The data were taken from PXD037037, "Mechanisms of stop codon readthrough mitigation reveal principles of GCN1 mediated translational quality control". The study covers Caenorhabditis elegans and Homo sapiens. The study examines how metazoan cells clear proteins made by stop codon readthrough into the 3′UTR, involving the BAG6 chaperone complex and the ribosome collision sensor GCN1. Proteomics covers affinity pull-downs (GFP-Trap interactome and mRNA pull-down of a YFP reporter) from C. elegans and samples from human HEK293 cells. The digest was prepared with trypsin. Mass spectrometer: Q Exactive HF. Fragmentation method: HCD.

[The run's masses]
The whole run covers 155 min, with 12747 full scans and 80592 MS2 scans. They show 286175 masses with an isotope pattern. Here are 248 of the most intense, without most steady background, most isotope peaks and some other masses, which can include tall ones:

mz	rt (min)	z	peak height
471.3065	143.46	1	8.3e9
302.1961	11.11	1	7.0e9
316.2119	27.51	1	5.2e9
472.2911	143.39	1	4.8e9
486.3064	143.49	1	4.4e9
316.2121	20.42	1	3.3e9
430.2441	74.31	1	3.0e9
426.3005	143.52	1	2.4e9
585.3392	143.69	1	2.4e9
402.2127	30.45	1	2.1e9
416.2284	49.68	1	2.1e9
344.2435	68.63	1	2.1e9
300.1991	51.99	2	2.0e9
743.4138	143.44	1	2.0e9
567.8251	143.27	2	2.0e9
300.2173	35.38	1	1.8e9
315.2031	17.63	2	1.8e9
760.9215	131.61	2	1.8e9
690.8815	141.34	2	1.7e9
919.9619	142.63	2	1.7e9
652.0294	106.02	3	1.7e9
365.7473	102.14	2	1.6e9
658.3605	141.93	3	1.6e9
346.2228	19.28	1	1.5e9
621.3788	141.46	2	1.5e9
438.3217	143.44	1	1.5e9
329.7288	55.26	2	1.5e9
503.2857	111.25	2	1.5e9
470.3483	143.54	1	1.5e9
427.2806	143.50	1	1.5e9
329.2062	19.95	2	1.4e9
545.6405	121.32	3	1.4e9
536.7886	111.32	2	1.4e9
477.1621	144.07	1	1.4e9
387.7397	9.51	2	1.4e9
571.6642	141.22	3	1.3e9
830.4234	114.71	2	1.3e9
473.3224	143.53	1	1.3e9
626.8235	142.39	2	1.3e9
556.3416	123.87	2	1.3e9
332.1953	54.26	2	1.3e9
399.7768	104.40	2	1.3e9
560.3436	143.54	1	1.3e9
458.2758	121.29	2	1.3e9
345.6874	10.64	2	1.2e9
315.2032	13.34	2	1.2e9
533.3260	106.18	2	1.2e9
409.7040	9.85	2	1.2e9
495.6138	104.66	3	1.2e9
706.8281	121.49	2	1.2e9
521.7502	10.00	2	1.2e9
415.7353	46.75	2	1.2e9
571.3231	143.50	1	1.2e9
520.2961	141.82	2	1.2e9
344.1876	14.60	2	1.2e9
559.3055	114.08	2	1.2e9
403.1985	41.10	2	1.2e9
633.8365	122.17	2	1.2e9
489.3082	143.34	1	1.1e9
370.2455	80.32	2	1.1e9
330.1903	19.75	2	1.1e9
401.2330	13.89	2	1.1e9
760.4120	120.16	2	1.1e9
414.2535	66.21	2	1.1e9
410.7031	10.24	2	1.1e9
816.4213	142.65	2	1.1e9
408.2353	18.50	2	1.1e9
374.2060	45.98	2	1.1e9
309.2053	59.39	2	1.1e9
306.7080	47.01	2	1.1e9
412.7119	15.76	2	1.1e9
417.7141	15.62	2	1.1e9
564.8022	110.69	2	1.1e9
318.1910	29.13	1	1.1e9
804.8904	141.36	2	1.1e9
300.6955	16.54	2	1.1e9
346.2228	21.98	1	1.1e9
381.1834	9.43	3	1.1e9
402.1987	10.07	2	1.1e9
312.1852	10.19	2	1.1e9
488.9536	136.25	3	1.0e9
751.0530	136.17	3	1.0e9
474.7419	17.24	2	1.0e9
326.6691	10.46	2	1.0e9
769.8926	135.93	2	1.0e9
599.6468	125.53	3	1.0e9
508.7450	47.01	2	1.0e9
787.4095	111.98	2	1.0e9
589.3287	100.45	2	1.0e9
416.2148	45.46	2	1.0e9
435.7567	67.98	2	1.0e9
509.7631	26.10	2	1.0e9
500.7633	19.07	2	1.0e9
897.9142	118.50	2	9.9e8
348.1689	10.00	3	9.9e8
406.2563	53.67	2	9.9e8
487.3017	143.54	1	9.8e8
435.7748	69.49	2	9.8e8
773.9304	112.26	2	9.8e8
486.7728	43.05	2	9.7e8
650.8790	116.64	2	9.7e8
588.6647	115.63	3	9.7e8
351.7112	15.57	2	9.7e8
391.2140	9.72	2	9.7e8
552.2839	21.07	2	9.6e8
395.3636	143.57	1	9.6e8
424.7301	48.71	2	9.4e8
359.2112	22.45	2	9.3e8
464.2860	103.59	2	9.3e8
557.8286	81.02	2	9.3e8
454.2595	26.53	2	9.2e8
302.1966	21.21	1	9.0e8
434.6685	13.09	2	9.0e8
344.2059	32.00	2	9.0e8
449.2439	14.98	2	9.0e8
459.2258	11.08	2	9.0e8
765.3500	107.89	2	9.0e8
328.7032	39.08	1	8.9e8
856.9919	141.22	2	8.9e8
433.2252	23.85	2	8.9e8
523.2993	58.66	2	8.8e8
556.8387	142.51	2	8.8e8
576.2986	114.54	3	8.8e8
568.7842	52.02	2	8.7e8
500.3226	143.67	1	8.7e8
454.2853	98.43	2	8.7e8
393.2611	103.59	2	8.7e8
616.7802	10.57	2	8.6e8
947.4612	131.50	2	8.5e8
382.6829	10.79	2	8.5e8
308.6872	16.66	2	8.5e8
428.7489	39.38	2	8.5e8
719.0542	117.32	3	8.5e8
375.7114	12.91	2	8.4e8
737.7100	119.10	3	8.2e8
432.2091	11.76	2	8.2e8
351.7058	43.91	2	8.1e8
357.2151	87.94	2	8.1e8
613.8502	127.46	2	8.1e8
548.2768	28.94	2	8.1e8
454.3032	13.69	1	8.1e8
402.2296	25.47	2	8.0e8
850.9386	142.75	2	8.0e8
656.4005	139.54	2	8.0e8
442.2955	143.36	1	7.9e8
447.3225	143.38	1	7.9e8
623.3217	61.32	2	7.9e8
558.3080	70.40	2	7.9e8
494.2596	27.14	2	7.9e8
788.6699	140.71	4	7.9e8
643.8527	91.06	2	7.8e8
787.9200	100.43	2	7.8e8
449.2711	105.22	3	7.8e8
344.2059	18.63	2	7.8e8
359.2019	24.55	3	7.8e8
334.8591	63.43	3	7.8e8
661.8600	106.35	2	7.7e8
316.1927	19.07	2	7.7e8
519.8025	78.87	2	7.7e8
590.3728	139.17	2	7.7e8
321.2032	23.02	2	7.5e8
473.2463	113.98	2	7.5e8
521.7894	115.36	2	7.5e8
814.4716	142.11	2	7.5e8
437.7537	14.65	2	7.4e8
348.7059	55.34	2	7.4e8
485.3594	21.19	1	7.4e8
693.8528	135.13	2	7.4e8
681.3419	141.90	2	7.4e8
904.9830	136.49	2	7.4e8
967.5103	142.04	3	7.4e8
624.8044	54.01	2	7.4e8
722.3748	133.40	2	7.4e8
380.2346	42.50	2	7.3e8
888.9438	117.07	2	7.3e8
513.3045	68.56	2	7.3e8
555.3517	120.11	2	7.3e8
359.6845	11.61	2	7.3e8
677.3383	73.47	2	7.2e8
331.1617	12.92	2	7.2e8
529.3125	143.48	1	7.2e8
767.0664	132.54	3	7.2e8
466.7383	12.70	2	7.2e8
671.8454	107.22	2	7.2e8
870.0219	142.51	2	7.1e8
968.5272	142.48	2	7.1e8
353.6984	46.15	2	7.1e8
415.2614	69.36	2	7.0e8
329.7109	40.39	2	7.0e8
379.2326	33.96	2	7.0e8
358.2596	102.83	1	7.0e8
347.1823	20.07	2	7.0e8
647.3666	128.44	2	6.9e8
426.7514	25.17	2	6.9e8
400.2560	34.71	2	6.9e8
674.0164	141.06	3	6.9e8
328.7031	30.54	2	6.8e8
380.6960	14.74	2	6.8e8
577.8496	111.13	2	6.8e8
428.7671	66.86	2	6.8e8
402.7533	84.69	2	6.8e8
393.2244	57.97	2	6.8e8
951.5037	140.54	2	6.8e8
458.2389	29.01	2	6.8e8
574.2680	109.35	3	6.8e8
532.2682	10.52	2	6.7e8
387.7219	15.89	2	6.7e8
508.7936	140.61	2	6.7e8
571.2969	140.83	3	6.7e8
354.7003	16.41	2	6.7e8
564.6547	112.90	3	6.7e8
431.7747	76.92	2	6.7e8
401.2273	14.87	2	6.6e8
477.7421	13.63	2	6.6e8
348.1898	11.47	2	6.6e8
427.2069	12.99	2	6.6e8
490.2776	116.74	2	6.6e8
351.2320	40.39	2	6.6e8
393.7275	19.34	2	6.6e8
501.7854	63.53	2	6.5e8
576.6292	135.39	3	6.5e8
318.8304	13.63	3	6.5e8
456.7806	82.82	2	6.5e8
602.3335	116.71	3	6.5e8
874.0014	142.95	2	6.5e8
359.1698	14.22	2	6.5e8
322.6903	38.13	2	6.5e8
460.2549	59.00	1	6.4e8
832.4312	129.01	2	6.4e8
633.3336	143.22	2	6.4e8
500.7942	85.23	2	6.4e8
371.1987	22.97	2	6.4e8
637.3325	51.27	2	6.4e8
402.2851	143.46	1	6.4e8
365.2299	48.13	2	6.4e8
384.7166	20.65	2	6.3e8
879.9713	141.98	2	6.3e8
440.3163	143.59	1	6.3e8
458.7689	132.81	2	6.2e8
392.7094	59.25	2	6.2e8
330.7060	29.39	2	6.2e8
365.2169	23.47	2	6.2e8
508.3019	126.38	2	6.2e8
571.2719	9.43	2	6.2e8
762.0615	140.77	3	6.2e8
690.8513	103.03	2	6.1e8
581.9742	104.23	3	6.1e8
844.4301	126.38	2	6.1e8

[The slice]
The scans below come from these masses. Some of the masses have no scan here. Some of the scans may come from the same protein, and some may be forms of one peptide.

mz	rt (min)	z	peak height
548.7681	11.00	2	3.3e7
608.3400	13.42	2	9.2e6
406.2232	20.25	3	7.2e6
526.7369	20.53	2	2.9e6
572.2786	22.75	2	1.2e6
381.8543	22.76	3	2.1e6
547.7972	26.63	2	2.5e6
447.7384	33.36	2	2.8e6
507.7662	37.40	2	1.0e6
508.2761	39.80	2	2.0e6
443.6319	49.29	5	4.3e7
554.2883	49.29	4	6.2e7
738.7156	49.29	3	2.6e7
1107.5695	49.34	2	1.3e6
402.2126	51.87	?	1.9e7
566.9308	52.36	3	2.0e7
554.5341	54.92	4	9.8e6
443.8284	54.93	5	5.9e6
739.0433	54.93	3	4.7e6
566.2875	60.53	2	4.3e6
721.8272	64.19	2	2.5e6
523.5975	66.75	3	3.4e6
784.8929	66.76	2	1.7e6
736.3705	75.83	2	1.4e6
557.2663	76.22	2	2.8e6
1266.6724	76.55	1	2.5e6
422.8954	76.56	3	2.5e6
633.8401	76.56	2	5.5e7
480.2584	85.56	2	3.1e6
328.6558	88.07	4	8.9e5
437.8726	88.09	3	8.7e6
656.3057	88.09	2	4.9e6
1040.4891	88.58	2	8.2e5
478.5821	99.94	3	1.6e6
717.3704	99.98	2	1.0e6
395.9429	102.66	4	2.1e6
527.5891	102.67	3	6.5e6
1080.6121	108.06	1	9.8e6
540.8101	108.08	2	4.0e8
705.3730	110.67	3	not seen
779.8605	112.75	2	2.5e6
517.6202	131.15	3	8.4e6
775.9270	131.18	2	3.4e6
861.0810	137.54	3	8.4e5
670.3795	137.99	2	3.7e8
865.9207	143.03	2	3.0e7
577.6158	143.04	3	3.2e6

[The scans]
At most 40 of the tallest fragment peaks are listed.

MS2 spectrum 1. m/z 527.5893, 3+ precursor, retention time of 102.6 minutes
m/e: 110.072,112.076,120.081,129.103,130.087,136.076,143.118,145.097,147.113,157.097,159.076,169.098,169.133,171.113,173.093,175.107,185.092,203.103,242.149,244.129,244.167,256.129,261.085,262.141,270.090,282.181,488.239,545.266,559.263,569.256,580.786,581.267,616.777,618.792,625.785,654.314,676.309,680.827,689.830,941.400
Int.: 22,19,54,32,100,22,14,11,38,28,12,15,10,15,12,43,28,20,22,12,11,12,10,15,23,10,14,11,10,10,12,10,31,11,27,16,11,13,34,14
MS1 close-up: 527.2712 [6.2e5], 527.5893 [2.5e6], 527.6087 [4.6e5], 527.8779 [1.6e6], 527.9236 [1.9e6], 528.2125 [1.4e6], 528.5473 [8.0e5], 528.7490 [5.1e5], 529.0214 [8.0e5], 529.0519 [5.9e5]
Candidate: TTAAVALVDVNPEDK, carrying a calcium ion in place of two protons (+37.947 Da) at an undetermined site (confidence 0.90)
Ion assignments: 147.113 = y1+ +K | 262.141 = y2+ +D | 488.239 = y4+ +PE | 569.256 = y10++ | 618.792 = y11++ +V | 654.314 = y12++ +A | 689.830 = y13++ +A | 203.103 = b2+ +TT | 129.103 = y1-H2O+ | 130.087 = y1-NH3+ | 244.129 = y2-H2O+ | 680.827 = y13-H2O++ | 185.092 = b2-H2O+ | 256.129 = b3-H2O+ | 175.107 = a2+ | 143.118 = internal AV-CO | 145.097 = internal TA-CO | 171.113 = internal AV | 173.093 = internal TA | 242.149 = internal AAV

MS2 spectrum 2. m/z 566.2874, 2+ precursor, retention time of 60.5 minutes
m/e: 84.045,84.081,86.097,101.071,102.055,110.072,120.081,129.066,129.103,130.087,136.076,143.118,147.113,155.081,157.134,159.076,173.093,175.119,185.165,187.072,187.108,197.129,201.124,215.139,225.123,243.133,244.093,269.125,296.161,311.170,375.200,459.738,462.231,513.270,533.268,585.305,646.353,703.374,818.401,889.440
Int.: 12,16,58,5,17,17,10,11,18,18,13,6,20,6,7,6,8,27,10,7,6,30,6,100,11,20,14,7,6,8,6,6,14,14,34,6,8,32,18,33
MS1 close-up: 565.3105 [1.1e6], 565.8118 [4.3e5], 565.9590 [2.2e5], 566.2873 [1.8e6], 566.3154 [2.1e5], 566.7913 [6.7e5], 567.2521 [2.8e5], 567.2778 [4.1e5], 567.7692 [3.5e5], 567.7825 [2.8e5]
Candidate: no peptide assigned

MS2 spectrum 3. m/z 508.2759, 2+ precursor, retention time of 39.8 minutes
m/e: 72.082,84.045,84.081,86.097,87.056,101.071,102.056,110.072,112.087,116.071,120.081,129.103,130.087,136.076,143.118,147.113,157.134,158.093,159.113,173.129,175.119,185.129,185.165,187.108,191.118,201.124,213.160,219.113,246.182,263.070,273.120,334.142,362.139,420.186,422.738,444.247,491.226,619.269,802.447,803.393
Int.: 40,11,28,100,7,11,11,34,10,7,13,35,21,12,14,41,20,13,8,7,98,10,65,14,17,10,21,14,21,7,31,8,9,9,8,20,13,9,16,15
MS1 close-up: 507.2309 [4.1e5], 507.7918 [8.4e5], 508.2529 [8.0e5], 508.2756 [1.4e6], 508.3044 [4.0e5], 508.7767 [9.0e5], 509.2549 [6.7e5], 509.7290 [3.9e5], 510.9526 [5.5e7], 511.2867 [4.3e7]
Candidate: IVAIDDQNK (confidence 0.90)
Ion assignments: 147.113 = y1+ +K | 619.269 = y5+ | 803.393 = y7+ +AI | 213.160 = b2+ +IV | 129.103 = y1-H2O+ | 130.087 = y1-NH3+ | 185.165 = a2+ | 72.082 = imm. V | 84.045 = imm. Q-NH3 | 84.081 = imm. K-NH3 | 86.097 = imm. L/I | 87.056 = imm. N | 101.071 = imm. Q

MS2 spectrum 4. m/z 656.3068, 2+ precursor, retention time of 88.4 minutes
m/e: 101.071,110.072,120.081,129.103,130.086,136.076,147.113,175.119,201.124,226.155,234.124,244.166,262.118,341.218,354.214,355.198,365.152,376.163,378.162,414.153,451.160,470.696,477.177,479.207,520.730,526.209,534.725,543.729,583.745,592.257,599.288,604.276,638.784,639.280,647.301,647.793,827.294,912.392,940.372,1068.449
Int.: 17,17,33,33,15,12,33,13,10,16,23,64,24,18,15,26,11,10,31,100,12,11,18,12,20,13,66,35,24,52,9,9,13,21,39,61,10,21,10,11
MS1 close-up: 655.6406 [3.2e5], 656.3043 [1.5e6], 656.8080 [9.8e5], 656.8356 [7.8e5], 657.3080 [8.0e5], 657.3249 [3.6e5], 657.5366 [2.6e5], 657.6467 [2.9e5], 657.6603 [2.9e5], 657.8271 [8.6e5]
Candidate: NFNIGQDIQPK, carrying a calcium ion in place of two protons (+37.947 Da) at an undetermined site (confidence 0.90)
Ion assignments: 147.113 = y1+ +K | 244.166 = y2+ +P | 599.288 = y10++ | 262.118 = b2+ +NF | 376.163 = b3+ +N | 827.294 = b7+ | 940.372 = b8+ +I | 1068.449 = b9+ +Q | 129.103 = y1-H2O+ | 130.086 = y1-NH3+ | 226.155 = y2-H2O+ | 354.214 = y3-H2O+ | 355.198 = y3-NH3+ | 234.124 = a2+ | 912.392 = a8+ | 647.301 = p-H2O++ | 647.793 = p-NH3++ | 101.071 = imm. Q | 120.081 = imm. F

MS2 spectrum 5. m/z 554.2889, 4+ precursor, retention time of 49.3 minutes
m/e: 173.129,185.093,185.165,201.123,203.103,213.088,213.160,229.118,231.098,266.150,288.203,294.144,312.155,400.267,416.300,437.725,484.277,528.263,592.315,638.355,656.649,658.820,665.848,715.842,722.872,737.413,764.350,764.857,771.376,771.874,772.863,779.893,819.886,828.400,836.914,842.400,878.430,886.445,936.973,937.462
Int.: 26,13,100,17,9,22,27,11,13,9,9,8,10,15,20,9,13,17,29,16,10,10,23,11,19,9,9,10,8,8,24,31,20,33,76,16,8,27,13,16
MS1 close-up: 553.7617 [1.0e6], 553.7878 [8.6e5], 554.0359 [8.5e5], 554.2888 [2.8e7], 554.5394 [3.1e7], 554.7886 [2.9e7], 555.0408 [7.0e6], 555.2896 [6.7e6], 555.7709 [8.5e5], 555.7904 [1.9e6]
Candidate: LVETVNNNFSERHEEIRK (confidence 0.99)
Ion assignments: 416.300 = y3+ +IRK | 484.277 = y7++ | 592.315 = y9++ +SE | 665.848 = y10++ +F | 722.872 = y11++ +N | 779.893 = y12++ +N | 836.914 = y13++ +N | 886.445 = y14++ +V | 936.973 = y15++ +T | 213.160 = b2+ +LV | 771.376 = y12-NH3++ | 828.400 = y13-NH3++ | 638.355 = b6-H2O+ | 185.165 = a2+ | 173.129 = internal TV-CO | 201.123 = internal TV | 203.103 = internal ET-CO | 213.088 = internal ET-H2O | 229.118 = internal VE | 231.098 = internal ET | 771.874 = y12-NH3++ isotope

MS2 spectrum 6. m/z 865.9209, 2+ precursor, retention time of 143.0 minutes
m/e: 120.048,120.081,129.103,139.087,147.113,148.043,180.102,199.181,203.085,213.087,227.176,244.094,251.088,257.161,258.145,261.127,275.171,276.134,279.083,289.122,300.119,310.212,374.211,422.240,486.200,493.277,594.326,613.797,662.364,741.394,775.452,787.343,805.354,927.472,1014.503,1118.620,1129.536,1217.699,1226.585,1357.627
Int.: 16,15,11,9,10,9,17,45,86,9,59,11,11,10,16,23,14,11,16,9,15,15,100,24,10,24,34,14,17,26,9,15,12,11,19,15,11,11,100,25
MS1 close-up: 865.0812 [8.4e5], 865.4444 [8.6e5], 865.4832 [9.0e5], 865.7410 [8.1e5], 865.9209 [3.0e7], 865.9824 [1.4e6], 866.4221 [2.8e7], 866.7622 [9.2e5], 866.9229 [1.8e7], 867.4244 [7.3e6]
Candidate: LLM(ox)MPDSWFTAFQK (confidence 0.99)
Ion assignments: 147.113 = y1+ +K | 275.171 = y2+ +Q | 422.240 = y3+ +F | 493.277 = y4+ +A | 594.326 = y5+ +T | 741.394 = y6+ +F | 927.472 = y7+ +W | 1014.503 = y8+ +S | 1129.536 = y9+ +D | 1226.585 = y10+ +P | 613.797 = y10++ | 1357.627 = y11+ +M | 227.176 = b2+ +LL | 374.211 = b3+ +M(ox) | 129.103 = y1-H2O+ | 257.161 = y2-H2O+ | 258.145 = y2-NH3+ | 310.212 = b3-CH4SO+ | 199.181 = a2+ | 213.087 = internal PD | 251.088 = internal M(ox)M-CO | 261.127 = internal LM(ox) | 276.134 = internal FQ | 279.083 = internal M(ox)M | 300.119 = internal PDS | 486.200 = internal PDSW | 120.081 = imm. F

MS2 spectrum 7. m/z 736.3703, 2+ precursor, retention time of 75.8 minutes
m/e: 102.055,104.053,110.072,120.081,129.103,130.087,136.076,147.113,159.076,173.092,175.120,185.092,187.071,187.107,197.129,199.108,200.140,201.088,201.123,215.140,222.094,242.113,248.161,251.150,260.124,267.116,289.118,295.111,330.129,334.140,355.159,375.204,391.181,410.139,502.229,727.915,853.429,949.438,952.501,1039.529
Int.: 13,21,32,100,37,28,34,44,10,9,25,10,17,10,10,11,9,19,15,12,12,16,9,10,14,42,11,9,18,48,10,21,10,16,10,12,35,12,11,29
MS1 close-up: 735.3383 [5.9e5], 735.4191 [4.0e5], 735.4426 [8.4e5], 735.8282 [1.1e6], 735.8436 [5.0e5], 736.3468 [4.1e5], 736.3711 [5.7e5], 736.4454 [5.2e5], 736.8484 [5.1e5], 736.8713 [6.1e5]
Candidate: DAFVSVGSATSTTTK (confidence 0.99)
Ion assignments: 147.113 = y1+ +K | 248.161 = y2+ +T | 853.429 = y9+ | 952.501 = y10+ +V | 1039.529 = y11+ +S | 187.071 = b2+ +DA | 334.140 = b3+ +F | 129.103 = y1-H2O+ | 130.087 = y1-NH3+ | 502.229 = b5-H2O+ | 159.076 = a2+ | 173.092 = internal AT | 187.107 = internal VS | 242.113 = internal SAT-H2O | 260.124 = internal SAT | 391.181 = internal TSTT | 120.081 = imm. F

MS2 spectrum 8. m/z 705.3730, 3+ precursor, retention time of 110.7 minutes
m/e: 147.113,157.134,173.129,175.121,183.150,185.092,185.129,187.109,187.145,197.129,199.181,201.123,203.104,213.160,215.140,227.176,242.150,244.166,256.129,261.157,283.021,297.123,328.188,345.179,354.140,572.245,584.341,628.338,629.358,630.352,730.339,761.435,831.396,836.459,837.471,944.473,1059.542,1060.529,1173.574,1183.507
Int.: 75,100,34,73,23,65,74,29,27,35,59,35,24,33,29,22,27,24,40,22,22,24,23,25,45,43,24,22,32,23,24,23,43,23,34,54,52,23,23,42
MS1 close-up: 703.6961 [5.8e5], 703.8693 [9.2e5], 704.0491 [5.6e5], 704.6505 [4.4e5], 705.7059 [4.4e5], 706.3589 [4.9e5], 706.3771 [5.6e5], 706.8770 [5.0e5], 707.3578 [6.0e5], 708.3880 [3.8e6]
Candidate: TTAAVALVDVNPEDK(cm)SALNK (confidence 0.35)
Ion assignments: 147.113 = y1+ +K | 261.157 = y2+ +N | 1059.542 = y9+ | 1173.574 = y10+ +N | 203.104 = b2+ +TT | 345.179 = b4+ +AA | 944.473 = y8-H2O+ | 185.092 = b2-H2O+ | 256.129 = b3-H2O+ | 242.150 = internal AAV | 328.188 = internal LVD

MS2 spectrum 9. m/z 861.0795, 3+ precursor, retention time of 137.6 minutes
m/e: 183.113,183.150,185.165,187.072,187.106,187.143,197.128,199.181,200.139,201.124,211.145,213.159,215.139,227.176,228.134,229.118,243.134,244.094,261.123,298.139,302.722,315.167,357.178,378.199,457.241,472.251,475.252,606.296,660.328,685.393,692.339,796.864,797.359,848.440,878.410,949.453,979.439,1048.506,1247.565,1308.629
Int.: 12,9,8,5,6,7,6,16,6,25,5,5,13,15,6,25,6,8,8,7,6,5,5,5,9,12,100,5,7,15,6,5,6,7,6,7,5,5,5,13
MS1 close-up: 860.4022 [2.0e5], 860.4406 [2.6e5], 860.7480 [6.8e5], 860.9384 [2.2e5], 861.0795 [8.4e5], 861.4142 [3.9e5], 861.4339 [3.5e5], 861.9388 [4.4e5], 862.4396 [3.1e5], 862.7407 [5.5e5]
Candidate: LDSSEMLLVHNM(ox)QSMYPIPGSSK at M+1 (confidence 0.50); else LDSSEMLLVHNMQSM(ox)YPIPGSSK at M+1 (confidence 0.35)
Ion assignments (best match): 378.199 = y4+ | 475.252 = y5+ +P | 685.393 = y7+ +PI | 796.864 = y14++ | 229.118 = b2+ +LD | 457.241 = y5-H2O+ | 1048.506 = y10-H2O+ | 298.139 = b3-H2O+ | 201.124 = a2+ | 183.150 = internal PI-CO | 185.165 = internal LV-CO | 199.181 = internal LL-CO | 211.145 = internal PI | 213.159 = internal LV | 227.176 = internal LL | 261.123 = internal YP | 797.359 = y14++ isotope

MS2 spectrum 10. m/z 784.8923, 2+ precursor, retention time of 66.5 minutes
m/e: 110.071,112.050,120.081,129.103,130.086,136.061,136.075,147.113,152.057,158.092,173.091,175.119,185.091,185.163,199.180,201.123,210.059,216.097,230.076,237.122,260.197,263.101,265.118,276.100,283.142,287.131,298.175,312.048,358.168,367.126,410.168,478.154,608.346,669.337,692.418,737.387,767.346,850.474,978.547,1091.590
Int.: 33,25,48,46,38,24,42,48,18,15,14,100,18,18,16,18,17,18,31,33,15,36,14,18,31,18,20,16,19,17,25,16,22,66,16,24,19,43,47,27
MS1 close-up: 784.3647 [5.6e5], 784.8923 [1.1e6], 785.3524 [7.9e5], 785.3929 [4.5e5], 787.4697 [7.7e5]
Candidate: DSM(ox)QLQLEAAYRK (confidence 0.99)
Ion assignments: 147.113 = y1+ +K | 608.346 = y5+ | 737.387 = y6+ +E | 850.474 = y7+ +L | 978.547 = y8+ +Q | 478.154 = b4+ | 129.103 = y1-H2O+ | 130.086 = y1-NH3+ | 136.075 = imm. Y

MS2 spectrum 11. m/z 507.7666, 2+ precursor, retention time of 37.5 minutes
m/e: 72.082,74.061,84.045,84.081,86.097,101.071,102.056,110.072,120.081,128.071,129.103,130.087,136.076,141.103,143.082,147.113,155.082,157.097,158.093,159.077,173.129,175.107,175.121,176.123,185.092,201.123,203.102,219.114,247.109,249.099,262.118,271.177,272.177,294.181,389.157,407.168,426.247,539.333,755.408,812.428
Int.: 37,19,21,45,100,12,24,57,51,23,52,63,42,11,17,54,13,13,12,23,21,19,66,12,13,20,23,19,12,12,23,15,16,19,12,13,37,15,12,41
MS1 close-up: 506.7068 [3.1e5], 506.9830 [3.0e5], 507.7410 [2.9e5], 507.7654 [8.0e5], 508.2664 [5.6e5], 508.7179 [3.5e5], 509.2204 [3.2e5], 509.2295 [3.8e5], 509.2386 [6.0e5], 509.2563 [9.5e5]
Candidate: TTGSELGPPR (confidence 0.99)
Ion assignments: 175.121 = y1+ +R | 272.177 = y2+ +P | 426.247 = y4+ +GP | 539.333 = y5+ +L | 755.408 = y7+ +SE | 812.428 = y8+ +G | 203.102 = b2+ +TT | 158.093 = y1-NH3+ | 185.092 = b2-H2O+ | 74.061 = a1+ | 175.107 = a2+ | 84.045 = imm. E-H2O | 86.097 = imm. L/I | 102.056 = imm. E | 176.123 = y1+ isotope

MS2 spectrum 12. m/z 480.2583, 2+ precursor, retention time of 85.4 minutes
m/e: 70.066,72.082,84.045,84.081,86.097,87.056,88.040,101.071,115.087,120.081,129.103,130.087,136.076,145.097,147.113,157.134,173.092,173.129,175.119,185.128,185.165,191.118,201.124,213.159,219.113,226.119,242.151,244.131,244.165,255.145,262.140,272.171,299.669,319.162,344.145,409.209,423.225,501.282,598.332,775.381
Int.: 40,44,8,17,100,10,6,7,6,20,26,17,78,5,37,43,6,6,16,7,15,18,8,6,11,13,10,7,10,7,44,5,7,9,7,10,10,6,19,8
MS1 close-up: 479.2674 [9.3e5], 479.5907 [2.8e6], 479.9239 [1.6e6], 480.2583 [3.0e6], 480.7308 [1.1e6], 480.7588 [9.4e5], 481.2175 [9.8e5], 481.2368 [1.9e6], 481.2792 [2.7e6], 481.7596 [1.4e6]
Candidate: AIDDILGDK (confidence 0.95)
Ion assignments: 147.113 = y1+ +K | 262.140 = y2+ +D | 319.162 = y3+ +G | 775.381 = y7+ | 185.128 = b2+ +AI | 129.103 = y1-H2O+ | 130.087 = y1-NH3+ | 244.131 = y2-H2O+ | 157.134 = a2+ | 344.145 = internal IDD | 84.081 = imm. K-NH3 | 86.097 = imm. L/I | 88.040 = imm. D

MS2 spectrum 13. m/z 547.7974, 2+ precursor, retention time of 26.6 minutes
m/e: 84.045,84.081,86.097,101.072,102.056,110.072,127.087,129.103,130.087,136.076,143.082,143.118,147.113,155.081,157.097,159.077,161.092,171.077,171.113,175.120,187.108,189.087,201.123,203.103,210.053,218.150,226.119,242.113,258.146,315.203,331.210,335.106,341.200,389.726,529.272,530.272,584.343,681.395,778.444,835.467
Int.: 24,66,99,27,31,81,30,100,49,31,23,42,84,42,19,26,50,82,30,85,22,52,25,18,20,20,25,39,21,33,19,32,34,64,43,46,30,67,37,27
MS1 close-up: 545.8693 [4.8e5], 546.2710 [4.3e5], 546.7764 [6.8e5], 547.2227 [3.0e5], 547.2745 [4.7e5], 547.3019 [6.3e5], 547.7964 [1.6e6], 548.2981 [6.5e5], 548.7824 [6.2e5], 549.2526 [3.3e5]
Candidate: TSAGPPPATPAK (confidence 0.99)
Ion assignments: 147.113 = y1+ +K | 218.150 = y2+ +A | 315.203 = y3+ +P | 584.343 = y6+ +PAT | 681.395 = y7+ +P | 341.200 = y7++ | 778.444 = y8+ +P | 389.726 = y8++ | 835.467 = y9+ +G | 189.087 = b2+ +TS | 129.103 = y1-H2O+ | 130.087 = y1-NH3+ | 201.123 = y2-NH3+ | 171.077 = b2-H2O+ | 242.113 = b3-H2O+ | 161.092 = a2+ | 127.087 = internal GP-CO | 155.081 = internal GP | 159.077 = internal SA | 226.119 = internal AGP | 84.081 = imm. K-NH3

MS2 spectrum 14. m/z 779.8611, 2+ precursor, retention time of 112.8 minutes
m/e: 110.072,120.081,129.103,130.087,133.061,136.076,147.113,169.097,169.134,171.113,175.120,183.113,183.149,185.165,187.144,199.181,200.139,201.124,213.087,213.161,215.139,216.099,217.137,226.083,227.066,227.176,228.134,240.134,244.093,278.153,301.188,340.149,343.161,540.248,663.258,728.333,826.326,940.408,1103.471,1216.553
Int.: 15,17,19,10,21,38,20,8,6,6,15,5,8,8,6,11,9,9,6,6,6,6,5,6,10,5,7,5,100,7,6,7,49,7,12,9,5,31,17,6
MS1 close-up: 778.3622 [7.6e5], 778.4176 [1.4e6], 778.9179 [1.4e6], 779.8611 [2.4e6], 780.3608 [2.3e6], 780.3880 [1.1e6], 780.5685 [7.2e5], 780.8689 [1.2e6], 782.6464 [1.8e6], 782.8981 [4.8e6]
Candidate: DQVIYPDTSFDMK (confidence 0.99)
Ion assignments: 147.113 = y1+ +K | 278.153 = y2+ +M | 540.248 = y4+ +FD | 728.333 = y6+ +TS | 940.408 = y8+ +PD | 1103.471 = y9+ +Y | 1216.553 = y10+ +I | 244.093 = b2+ +DQ | 343.161 = b3+ +V | 129.103 = y1-H2O+ | 130.087 = y1-NH3+ | 826.326 = y7-NH3+ | 226.083 = b2-H2O+ | 227.066 = b2-NH3+ | 216.099 = a2+ | 185.165 = internal VI-CO | 200.139 = internal QV-CO | 213.087 = internal PD | 213.161 = internal VI | 228.134 = internal QV | 663.258 = internal PDTSFD | 120.081 = imm. F | 136.076 = imm. Y

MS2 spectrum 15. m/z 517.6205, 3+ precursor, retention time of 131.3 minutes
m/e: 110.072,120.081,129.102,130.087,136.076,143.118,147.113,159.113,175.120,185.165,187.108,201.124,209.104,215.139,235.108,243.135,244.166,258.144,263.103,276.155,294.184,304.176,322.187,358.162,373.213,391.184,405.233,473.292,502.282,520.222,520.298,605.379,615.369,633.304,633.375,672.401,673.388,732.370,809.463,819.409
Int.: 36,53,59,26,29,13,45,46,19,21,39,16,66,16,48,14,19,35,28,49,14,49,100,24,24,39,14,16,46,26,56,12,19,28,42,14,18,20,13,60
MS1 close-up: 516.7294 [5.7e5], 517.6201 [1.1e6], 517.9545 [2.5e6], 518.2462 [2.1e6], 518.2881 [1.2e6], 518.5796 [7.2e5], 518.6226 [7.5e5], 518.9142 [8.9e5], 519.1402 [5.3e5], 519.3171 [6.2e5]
Candidate: HAIPTLVSVLEDEK (confidence 0.99)
Ion assignments: 147.113 = y1+ +K | 276.155 = y2+ +E | 391.184 = y3+ +D | 520.222 = y4+ +E | 633.304 = y5+ +L | 732.370 = y6+ +V | 819.409 = y7+ +S | 209.104 = b2+ +HA | 322.187 = b3+ +I | 520.298 = b5+ +PT | 633.375 = b6+ +L | 129.102 = y1-H2O+ | 130.087 = y1-NH3+ | 258.144 = y2-H2O+ | 304.176 = b3-H2O+ | 502.282 = b5-H2O+ | 615.369 = b6-H2O+ | 605.379 = a6+ | 159.113 = internal VS-CO | 187.108 = internal VS | 215.139 = internal TL | 243.135 = internal LE | 358.162 = internal LED | 110.072 = imm. H

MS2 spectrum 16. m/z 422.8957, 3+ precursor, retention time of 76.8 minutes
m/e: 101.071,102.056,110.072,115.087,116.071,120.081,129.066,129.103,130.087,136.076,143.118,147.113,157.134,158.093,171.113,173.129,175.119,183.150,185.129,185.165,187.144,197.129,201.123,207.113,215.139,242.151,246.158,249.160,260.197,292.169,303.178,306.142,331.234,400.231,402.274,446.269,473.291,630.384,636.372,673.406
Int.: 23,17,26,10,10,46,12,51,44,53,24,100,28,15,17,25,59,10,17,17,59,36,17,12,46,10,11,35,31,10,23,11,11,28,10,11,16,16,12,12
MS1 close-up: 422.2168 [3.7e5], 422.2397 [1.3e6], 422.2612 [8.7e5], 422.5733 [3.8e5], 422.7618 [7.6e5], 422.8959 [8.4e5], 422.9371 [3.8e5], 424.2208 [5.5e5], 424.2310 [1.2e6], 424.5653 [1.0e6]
Candidate: TSAAQTASFAALK (confidence 0.90)
Ion assignments: 147.113 = y1+ +K | 260.197 = y2+ +L | 331.234 = y3+ +A | 402.274 = y4+ +A | 636.372 = y6+ +SF | 129.103 = y1-H2O+ | 130.087 = y1-NH3+ | 101.071 = imm. Q | 120.081 = imm. F

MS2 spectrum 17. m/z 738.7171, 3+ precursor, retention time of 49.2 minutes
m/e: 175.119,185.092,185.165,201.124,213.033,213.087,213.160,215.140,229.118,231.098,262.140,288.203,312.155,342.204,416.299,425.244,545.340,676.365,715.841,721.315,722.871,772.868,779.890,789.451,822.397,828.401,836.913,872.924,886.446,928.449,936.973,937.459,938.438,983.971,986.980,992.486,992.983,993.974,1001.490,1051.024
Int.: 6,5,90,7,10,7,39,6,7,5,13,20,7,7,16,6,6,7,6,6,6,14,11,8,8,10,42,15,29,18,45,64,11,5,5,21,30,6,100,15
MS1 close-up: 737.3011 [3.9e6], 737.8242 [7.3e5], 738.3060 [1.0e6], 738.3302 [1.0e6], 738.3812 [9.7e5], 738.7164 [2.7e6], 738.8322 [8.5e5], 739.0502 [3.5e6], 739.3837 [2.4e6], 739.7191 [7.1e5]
The same neutral mass as scan 5, in a different charge state and at about the same time. Shared peaks include that scan's b2+, y3+, y11++, y12++, y13++, y14++ and y15++.
Candidate: LVETVNNNFSERHEEIRK (confidence 0.99)
Ion assignments: 416.299 = y3+ +IRK | 545.340 = y4+ +E | 722.871 = y11++ | 779.890 = y12++ +N | 836.913 = y13++ +N | 886.446 = y14++ +V | 936.973 = y15++ +T | 1001.490 = y16++ +E | 1051.024 = y17++ +V | 213.160 = b2+ +LV | 342.204 = b3+ +E | 828.401 = y13-NH3++ | 928.449 = y15-NH3++ | 992.486 = y16-H2O++ | 992.983 = y16-NH3++ | 425.244 = b4-H2O+ | 185.165 = a2+ | 201.124 = internal TV | 213.087 = internal ET-H2O | 229.118 = internal VE | 231.098 = internal ET

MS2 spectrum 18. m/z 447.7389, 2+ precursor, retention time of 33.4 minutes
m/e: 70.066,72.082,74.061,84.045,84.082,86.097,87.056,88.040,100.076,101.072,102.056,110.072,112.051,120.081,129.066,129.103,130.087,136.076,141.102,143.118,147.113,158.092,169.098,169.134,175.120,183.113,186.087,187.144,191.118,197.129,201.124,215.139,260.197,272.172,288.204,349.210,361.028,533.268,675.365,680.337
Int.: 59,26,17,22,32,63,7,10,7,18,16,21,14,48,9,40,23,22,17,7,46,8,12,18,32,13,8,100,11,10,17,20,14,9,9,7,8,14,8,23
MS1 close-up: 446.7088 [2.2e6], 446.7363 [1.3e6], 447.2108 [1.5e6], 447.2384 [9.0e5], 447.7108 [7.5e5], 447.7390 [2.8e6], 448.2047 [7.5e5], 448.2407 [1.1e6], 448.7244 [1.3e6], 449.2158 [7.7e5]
Candidate: TIFGGGQSK (confidence 0.90)
Ion assignments: 147.113 = y1+ +K | 680.337 = y7+ | 215.139 = b2+ +TI | 533.268 = b6+ | 129.103 = y1-H2O+ | 130.087 = y1-NH3+ | 197.129 = b2-H2O+ | 74.061 = a1+ | 187.144 = a2+ | 158.092 = internal GQ-CO | 186.087 = internal GQ | 84.045 = imm. Q-NH3 | 84.082 = imm. K-NH3 | 86.097 = imm. L/I | 101.072 = imm. Q | 120.081 = imm. F

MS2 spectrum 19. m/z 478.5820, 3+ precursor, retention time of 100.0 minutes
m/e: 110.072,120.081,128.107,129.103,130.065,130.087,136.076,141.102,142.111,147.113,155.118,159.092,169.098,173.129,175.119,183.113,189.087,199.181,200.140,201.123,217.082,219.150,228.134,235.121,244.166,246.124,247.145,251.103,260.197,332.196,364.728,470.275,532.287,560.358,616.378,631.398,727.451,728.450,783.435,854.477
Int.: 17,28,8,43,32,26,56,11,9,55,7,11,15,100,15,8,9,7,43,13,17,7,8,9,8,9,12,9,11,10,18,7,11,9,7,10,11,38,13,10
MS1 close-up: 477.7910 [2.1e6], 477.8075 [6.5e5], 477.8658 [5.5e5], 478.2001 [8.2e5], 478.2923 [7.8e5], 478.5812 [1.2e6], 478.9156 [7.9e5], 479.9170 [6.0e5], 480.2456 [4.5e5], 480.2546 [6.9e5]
Candidate: SITDYASEHLGLK (confidence 0.90)
Ion assignments: 147.113 = y1+ +K | 260.197 = y2+ +L | 783.435 = y7+ | 854.477 = y8+ +A | 201.123 = b2+ +SI | 129.103 = y1-H2O+ | 130.087 = y1-NH3+ | 183.113 = b2-H2O+ | 173.129 = a2+ | 189.087 = internal TD-CO | 217.082 = internal TD | 110.072 = imm. H | 136.076 = imm. Y

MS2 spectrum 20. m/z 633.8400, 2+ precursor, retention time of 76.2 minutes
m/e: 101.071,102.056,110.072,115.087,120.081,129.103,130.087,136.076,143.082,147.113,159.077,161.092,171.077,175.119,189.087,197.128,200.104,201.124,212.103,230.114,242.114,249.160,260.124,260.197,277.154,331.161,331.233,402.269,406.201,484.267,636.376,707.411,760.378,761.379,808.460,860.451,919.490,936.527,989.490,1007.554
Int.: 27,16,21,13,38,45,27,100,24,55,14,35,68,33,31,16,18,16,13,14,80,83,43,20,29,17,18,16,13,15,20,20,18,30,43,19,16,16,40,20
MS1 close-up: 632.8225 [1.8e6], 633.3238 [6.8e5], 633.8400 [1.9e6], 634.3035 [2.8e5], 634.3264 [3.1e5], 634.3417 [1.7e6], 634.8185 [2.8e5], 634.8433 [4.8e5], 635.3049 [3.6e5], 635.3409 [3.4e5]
The same neutral mass as scan 16, in a different charge state. Shared peaks include that scan's y1+, y2+, y3+, y4+ and y6+.
Candidate: TSAAQTASFAALK (confidence 0.99)
Ion assignments: 147.113 = y1+ +K | 260.197 = y2+ +L | 331.233 = y3+ +A | 402.269 = y4+ +A | 636.376 = y6+ +SF | 707.411 = y7+ +A | 808.460 = y8+ +T | 936.527 = y9+ +Q | 1007.554 = y10+ +A | 189.087 = b2+ +TS | 260.124 = b3+ +A | 331.161 = b4+ +A | 129.103 = y1-H2O+ | 130.087 = y1-NH3+ | 919.490 = y9-NH3+ | 171.077 = b2-H2O+ | 242.114 = b3-H2O+ | 161.092 = a2+ | 115.087 = internal AA-CO | 143.082 = internal AA | 159.077 = internal SA | 200.104 = internal AQ | 212.103 = internal QT-H2O | 230.114 = internal QT | 101.071 = imm. Q | 120.081 = imm. F

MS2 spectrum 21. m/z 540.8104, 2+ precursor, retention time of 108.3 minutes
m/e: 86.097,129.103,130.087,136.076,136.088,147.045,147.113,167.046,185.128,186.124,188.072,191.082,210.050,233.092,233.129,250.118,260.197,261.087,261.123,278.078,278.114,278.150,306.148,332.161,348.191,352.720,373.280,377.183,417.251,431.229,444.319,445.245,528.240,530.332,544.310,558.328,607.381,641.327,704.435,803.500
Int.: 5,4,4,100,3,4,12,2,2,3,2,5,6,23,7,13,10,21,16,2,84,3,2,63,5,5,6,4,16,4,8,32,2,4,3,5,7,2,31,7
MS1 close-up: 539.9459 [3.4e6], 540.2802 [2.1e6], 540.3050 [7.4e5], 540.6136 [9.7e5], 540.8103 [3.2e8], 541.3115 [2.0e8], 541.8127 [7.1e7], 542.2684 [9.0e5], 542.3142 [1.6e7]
Candidate: YNVPYAIIK (confidence 0.99)
Ion assignments: 147.113 = y1+ +K | 260.197 = y2+ +I | 373.280 = y3+ +I | 444.319 = y4+ +A | 607.381 = y5+ +Y | 704.435 = y6+ +P | 352.720 = y6++ | 803.500 = y7+ +V | 278.114 = b2+ +YN | 377.183 = b3+ +V | 129.103 = y1-H2O+ | 130.087 = y1-NH3+ | 261.087 = b2-NH3+ | 250.118 = a2+ | 185.128 = internal AI | 233.129 = internal PY-CO | 261.123 = internal PY | 332.161 = internal PYA | 348.191 = internal YAI | 431.229 = internal VPYA | 445.245 = internal PYAI | 558.328 = internal PYAII | 86.097 = imm. L/I | 136.076 = imm. Y

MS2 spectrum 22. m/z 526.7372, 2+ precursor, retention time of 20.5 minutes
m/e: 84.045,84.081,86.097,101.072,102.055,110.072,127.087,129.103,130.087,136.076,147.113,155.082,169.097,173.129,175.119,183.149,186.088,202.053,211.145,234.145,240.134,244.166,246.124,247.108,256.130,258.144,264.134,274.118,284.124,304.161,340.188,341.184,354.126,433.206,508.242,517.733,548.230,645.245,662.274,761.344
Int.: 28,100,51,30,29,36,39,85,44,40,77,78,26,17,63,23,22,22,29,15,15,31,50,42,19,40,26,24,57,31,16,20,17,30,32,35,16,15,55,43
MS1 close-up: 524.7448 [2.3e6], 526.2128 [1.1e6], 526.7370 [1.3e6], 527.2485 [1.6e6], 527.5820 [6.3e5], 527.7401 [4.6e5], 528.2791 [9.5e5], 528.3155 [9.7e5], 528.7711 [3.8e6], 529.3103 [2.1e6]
Candidate: QYVNDEER (confidence 0.99)
Ion assignments: 175.119 = y1+ +R | 304.161 = y2+ +E | 433.206 = y3+ +E | 548.230 = y4+ +D | 662.274 = y5+ +N | 761.344 = y6+ +V | 645.245 = y5-NH3+ | 274.118 = b2-H2O+ | 101.072 = a1+ | 264.134 = a2+ | 517.733 = p-H2O++ | 84.045 = imm. E-H2O | 102.055 = imm. E | 136.076 = imm. Y

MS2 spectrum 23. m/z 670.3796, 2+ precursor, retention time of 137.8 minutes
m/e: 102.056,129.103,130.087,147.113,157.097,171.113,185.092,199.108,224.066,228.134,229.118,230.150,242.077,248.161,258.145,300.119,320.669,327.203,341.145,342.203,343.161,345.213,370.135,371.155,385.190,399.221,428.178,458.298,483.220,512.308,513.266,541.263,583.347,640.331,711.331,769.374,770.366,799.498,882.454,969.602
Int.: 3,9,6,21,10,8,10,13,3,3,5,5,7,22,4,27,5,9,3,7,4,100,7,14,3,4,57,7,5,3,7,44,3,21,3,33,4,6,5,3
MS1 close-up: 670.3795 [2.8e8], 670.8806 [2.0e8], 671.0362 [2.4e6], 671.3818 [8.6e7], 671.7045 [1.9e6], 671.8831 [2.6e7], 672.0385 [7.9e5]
Candidate: unassigned

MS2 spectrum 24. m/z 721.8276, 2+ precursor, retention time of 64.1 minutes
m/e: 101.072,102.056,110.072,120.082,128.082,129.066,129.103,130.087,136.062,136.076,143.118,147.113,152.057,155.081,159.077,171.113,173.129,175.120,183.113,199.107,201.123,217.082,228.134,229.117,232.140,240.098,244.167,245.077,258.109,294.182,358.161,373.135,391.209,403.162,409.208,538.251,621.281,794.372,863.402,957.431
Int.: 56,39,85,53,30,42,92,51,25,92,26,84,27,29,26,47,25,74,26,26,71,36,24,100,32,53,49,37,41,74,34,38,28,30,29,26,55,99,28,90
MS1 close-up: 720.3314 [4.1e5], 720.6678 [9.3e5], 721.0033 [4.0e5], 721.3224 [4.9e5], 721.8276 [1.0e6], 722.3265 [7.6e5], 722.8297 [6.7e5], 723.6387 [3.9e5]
Candidate: LDEQYAGQEDFK (confidence 0.99)
Ion assignments: 147.113 = y1+ +K | 294.182 = y2+ +F | 409.208 = y3+ +D | 538.251 = y4+ +E | 794.372 = y7+ +AGQ | 957.431 = y8+ +Y | 229.117 = b2+ +LD | 358.161 = b3+ +E | 129.103 = y1-H2O+ | 130.087 = y1-NH3+ | 201.123 = a2+ | 129.066 = internal AG | 217.082 = internal DE-CO | 240.098 = internal EQ-H2O | 245.077 = internal DE | 258.109 = internal EQ | 373.135 = internal DEQ | 101.072 = imm. Q | 102.056 = imm. E | 120.082 = imm. F | 136.076 = imm. Y

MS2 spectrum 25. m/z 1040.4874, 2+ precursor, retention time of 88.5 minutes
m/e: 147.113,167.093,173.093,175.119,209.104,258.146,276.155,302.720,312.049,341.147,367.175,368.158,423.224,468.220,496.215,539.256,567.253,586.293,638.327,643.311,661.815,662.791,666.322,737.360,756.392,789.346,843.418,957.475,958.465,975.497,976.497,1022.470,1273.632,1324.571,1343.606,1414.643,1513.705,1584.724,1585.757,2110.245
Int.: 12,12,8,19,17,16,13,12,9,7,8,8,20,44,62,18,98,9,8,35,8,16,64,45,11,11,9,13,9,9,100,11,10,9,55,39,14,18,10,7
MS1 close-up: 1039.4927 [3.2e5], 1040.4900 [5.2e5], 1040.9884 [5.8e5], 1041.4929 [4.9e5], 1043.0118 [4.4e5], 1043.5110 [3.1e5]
Candidate: unknown

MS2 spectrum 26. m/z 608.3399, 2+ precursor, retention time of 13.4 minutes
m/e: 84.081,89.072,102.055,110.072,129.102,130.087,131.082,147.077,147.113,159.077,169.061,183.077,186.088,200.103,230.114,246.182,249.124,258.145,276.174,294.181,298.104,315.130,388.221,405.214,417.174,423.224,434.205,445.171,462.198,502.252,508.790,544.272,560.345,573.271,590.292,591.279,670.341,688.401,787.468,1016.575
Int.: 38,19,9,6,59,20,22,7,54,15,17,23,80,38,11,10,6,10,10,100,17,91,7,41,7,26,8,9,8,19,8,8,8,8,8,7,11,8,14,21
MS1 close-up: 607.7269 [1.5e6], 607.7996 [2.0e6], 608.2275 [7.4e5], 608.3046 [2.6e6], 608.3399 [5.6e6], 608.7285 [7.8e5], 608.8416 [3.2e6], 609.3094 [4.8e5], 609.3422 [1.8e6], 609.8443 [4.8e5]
Candidate: AQTQVQK(cam)EVK (confidence 0.70)
Ion assignments: 147.113 = y1+ +K | 246.182 = y2+ +V | 560.345 = y4+ +K(cam)E | 688.401 = y5+ +Q | 787.468 = y6+ +V | 1016.575 = y8+ +TQ | 508.790 = y8++ | 200.103 = b2+ +AQ | 129.102 = y1-H2O+ | 130.087 = y1-NH3+ | 183.077 = b2-NH3+ | 84.081 = imm. K-NH3 | 102.055 = imm. E

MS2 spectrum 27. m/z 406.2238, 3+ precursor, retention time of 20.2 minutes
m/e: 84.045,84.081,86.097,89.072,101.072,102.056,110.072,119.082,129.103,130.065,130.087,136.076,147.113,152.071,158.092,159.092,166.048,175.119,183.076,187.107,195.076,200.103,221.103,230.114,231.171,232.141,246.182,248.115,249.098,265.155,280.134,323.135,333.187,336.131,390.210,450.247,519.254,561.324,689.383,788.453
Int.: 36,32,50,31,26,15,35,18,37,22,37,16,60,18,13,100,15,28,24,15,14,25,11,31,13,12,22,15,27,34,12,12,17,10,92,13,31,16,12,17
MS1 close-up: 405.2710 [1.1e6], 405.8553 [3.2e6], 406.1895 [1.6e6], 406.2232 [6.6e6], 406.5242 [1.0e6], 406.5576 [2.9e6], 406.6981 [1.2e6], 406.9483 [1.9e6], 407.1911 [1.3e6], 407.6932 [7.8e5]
Candidate: AQTQVQK(cm)EVK (confidence 0.75)
Ion assignments: 147.113 = y1+ +K | 246.182 = y2+ +V | 561.324 = y4+ +K(cm)E | 689.383 = y5+ +Q | 788.453 = y6+ +V | 200.103 = b2+ +AQ | 129.103 = y1-H2O+ | 130.087 = y1-NH3+ | 450.247 = y7-NH3++ | 183.076 = b2-NH3+ | 84.045 = imm. E-H2O | 84.081 = imm. K-NH3 | 101.072 = imm. Q | 102.056 = imm. E

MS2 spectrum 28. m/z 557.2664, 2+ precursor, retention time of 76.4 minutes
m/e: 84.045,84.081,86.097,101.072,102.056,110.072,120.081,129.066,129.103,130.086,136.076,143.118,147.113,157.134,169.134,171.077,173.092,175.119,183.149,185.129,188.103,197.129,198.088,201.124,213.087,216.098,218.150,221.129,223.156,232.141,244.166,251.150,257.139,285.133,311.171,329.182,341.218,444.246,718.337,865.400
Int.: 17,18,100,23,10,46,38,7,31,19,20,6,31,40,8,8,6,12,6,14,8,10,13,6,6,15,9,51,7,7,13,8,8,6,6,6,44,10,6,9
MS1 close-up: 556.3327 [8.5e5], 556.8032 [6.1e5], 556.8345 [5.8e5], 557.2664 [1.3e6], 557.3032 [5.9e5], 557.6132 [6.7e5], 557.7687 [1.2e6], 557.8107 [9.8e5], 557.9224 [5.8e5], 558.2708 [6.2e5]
Candidate: TFFDVNNEK (confidence 0.90)
Ion assignments: 147.113 = y1+ +K | 718.337 = y6+ | 865.400 = y7+ +F | 129.103 = y1-H2O+ | 130.086 = y1-NH3+ | 221.129 = a2+ | 84.045 = imm. E-H2O | 84.081 = imm. K-NH3 | 102.056 = imm. E | 120.081 = imm. F

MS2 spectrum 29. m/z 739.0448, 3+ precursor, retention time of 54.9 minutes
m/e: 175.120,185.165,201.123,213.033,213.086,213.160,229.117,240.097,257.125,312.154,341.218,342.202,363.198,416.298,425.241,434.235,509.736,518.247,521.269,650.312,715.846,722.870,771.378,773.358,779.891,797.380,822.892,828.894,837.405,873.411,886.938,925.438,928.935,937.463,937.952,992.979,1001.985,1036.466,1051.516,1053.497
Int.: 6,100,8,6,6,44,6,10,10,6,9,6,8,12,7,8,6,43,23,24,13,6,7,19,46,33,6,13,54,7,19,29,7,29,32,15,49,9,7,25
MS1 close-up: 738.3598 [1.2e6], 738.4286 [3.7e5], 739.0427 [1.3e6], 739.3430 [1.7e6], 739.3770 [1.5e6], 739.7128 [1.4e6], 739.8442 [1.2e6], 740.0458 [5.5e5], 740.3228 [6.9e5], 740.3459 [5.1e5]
Against scan 17, the neutral mass is about 0.98 Da heavier. Recurring here: that scan's b2+, b3+, y3+, y11++ and y12++. Shifted by that mass, divided by the ion's charge: scan 17's y13++ to 837.405, y14++ to 886.938, y15++ to 937.463, y16++ to 1001.985, y17++ to 1051.516.
Candidate: LVETVN(deam)NNFSERHEEIRK (confidence 0.85)
Ion assignments: 416.298 = y3+ +IRK | 722.870 = y11++ | 779.891 = y12++ +N | 837.405 = y13++ +N(deam) | 886.938 = y14++ +V | 937.463 = y15++ +T | 1001.985 = y16++ +E | 1051.516 = y17++ +V | 213.160 = b2+ +LV | 342.202 = b3+ +E | 828.894 = y13-NH3++ | 992.979 = y16-H2O++ | 425.241 = b4-H2O+ | 185.165 = a2+ | 201.123 = internal TV | 229.117 = internal VE

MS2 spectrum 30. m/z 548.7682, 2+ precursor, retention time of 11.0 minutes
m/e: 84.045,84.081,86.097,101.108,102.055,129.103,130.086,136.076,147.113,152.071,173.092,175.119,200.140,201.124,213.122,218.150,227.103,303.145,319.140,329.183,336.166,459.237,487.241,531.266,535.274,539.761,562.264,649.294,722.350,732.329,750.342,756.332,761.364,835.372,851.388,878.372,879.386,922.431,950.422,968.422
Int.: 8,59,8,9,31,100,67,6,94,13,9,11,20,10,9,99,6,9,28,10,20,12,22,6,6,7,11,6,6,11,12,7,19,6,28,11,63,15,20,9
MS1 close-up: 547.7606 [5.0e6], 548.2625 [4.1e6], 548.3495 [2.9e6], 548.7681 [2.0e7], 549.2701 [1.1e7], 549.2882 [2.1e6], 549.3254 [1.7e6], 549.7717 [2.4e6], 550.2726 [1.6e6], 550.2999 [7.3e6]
Candidate: none found

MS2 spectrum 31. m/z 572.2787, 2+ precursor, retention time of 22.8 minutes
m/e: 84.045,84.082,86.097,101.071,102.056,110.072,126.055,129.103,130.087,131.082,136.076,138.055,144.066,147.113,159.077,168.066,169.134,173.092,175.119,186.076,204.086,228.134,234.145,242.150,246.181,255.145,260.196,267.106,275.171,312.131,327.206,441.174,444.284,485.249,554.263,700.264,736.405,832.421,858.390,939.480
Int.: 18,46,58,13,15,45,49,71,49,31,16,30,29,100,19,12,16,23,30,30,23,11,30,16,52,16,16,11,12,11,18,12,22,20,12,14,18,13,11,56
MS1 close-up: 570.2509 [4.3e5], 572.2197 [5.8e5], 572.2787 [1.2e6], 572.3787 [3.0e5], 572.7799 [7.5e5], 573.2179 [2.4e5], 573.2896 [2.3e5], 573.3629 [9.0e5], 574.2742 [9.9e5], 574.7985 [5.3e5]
Candidate: SSHEMQPLSK (confidence 0.99)
Ion assignments: 147.113 = y1+ +K | 234.145 = y2+ +S | 444.284 = y4+ +PL | 832.421 = y7+ +EMQ | 485.249 = y8++ +H | 312.131 = b3+ +SSH | 441.174 = b4+ +E | 700.264 = b6+ +MQ | 129.103 = y1-H2O+ | 130.087 = y1-NH3+ | 84.045 = imm. E-H2O | 84.082 = imm. K-NH3 | 86.097 = imm. L/I | 101.071 = imm. Q | 102.056 = imm. E | 110.072 = imm. H

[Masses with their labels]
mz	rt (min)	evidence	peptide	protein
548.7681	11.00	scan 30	unknown	-
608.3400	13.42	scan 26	AQTQVQK(cam)EVK (uncertain)	rpl-7A, if the peptide is right
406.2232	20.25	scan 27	AQTQVQK(cm)EVK (uncertain)	rpl-7A, if the peptide is right
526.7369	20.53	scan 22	QYVNDEER	dohh-1
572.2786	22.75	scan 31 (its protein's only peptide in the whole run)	SSHEMQPLSK	Major facilitator superfamily (MFS) profile domain-containing protein (Q9BKR9) (rests on one peptide)
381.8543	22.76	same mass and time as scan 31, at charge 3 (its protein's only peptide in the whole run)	SSHEMQPLSK	Major facilitator superfamily (MFS) profile domain-containing protein (Q9BKR9) (rests on one peptide)
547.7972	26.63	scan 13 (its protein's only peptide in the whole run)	TSAGPPPATPAK	Letm1 RBD domain-containing protein (Q8I4K3) (rests on one peptide)
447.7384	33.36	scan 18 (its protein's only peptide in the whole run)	TIFGGGQSK	sec-12 (rests on one peptide)
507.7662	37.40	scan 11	TTGSELGPPR	let-805
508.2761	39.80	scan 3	IVAIDDQNK	let-805
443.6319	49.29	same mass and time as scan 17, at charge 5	LVETVNNNFSERHEEIRK	rpl-7A
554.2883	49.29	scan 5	LVETVNNNFSERHEEIRK	rpl-7A
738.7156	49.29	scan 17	LVETVNNNFSERHEEIRK	rpl-7A
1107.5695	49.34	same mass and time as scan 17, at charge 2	LVETVNNNFSERHEEIRK	rpl-7A
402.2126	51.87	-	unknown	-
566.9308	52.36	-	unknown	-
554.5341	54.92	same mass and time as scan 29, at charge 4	LVETVN(deam)NNFSERHEEIRK	rpl-7A
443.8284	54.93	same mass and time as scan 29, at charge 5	LVETVN(deam)NNFSERHEEIRK	rpl-7A
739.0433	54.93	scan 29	LVETVN(deam)NNFSERHEEIRK	rpl-7A
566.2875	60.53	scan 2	unknown	-
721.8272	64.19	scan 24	LDEQYAGQEDFK	let-805
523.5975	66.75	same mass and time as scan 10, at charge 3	DSM(ox)QLQLEAAYRK	asb-1
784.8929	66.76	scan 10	DSM(ox)QLQLEAAYRK	asb-1
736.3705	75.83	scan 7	DAFVSVGSATSTTTK	MRH domain-containing protein (Q09396)
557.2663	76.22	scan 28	TFFDVNNEK	pmp-1
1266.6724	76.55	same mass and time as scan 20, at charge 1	TSAAQTASFAALK	asb-1
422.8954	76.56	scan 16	TSAAQTASFAALK	asb-1
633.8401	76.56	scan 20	TSAAQTASFAALK	asb-1
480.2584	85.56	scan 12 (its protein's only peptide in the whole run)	AIDDILGDK	C25H3.7 (rests on one peptide)
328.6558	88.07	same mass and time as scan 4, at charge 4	NFNIGQDIQPK with a calcium ion in place of two protons (+37.947 Da); the site is not settled	rpl-7A
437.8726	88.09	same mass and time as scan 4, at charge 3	NFNIGQDIQPK with a calcium ion in place of two protons (+37.947 Da); the site is not settled	rpl-7A
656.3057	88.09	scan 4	NFNIGQDIQPK with a calcium ion in place of two protons (+37.947 Da) (unlocalised)	rpl-7A
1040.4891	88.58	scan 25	unknown	-
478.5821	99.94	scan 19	SITDYASEHLGLK	E2F-associated phosphoprotein (Q09395)
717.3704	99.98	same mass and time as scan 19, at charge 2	SITDYASEHLGLK	E2F-associated phosphoprotein (Q09395)
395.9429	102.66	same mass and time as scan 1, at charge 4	TTAAVALVDVNPEDK and a calcium ion in place of two protons (+37.947 Da), position not fixed by the fragments	rpl-7A
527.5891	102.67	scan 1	TTAAVALVDVNPEDK + a calcium ion in place of two protons (+37.947 Da) (site open)	rpl-7A
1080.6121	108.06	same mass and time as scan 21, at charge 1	YNVPYAIIK	rpl-7A
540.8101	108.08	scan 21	YNVPYAIIK	rpl-7A
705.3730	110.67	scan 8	TTAAVALVDVNPEDK(cm)SALNK (only a guess)	rpl-7A, if the peptide is right
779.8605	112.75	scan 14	DQVIYPDTSFDMK	pmp-1
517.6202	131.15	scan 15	HAIPTLVSVLEDEK	dohh-1
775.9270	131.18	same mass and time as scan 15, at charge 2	HAIPTLVSVLEDEK	dohh-1
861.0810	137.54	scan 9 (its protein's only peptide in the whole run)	LDSSEMLLVHNM(ox)QSMYPIPGSSK at M+1 (site uncertain)	Letm1 RBD domain-containing protein (Q8I4K3) (rests on one peptide)
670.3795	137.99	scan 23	unknown	-
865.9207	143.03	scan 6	LLM(ox)MPDSWFTAFQK	asb-1
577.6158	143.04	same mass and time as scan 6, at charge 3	LLM(ox)MPDSWFTAFQK	asb-1

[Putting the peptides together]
- Scans 1, 4, 5, 17, 21 and 29: 4 peptides of Large ribosomal subunit protein eL8 (rpl-7A, Q966C6). These scans cover residues 39-49, 178-186, 199-213 and 219-236 of its 265 residues. Scans 8, 26 and 27 may belong here too.
- Scans 3, 11 and 24: 3 peptides of Fibronectin type-III domain-containing protein (let-805, Q9UB28). These scans cover residues 407-415, 3237-3246 and 4082-4093 of its 4450 residues.
- Scans 6, 10, 16 and 20: 3 peptides of ATP synthase F(0) complex subunit B1, mitochondrial (asb-1, Q20053). These scans cover residues 107-120, 203-215 and 224-236 of its 301 residues.
- Scans 9 and 13: 2 peptides of Letm1 RBD domain-containing protein (CELE_F30F8.9, Q8I4K3). These scans cover residues 28-39 and 190-212 of its 288 residues.
- Scans 14 and 28: 2 peptides of ABC transporter domain-containing protein (pmp-1, Q18597). These scans cover residues 344-352 and 527-539 of its 665 residues.
- Scans 15 and 22: 2 peptides of Deoxyhypusine hydroxylase (dohh-1, Q17949). These scans cover residues 74-87 and 265-272 of its 298 residues.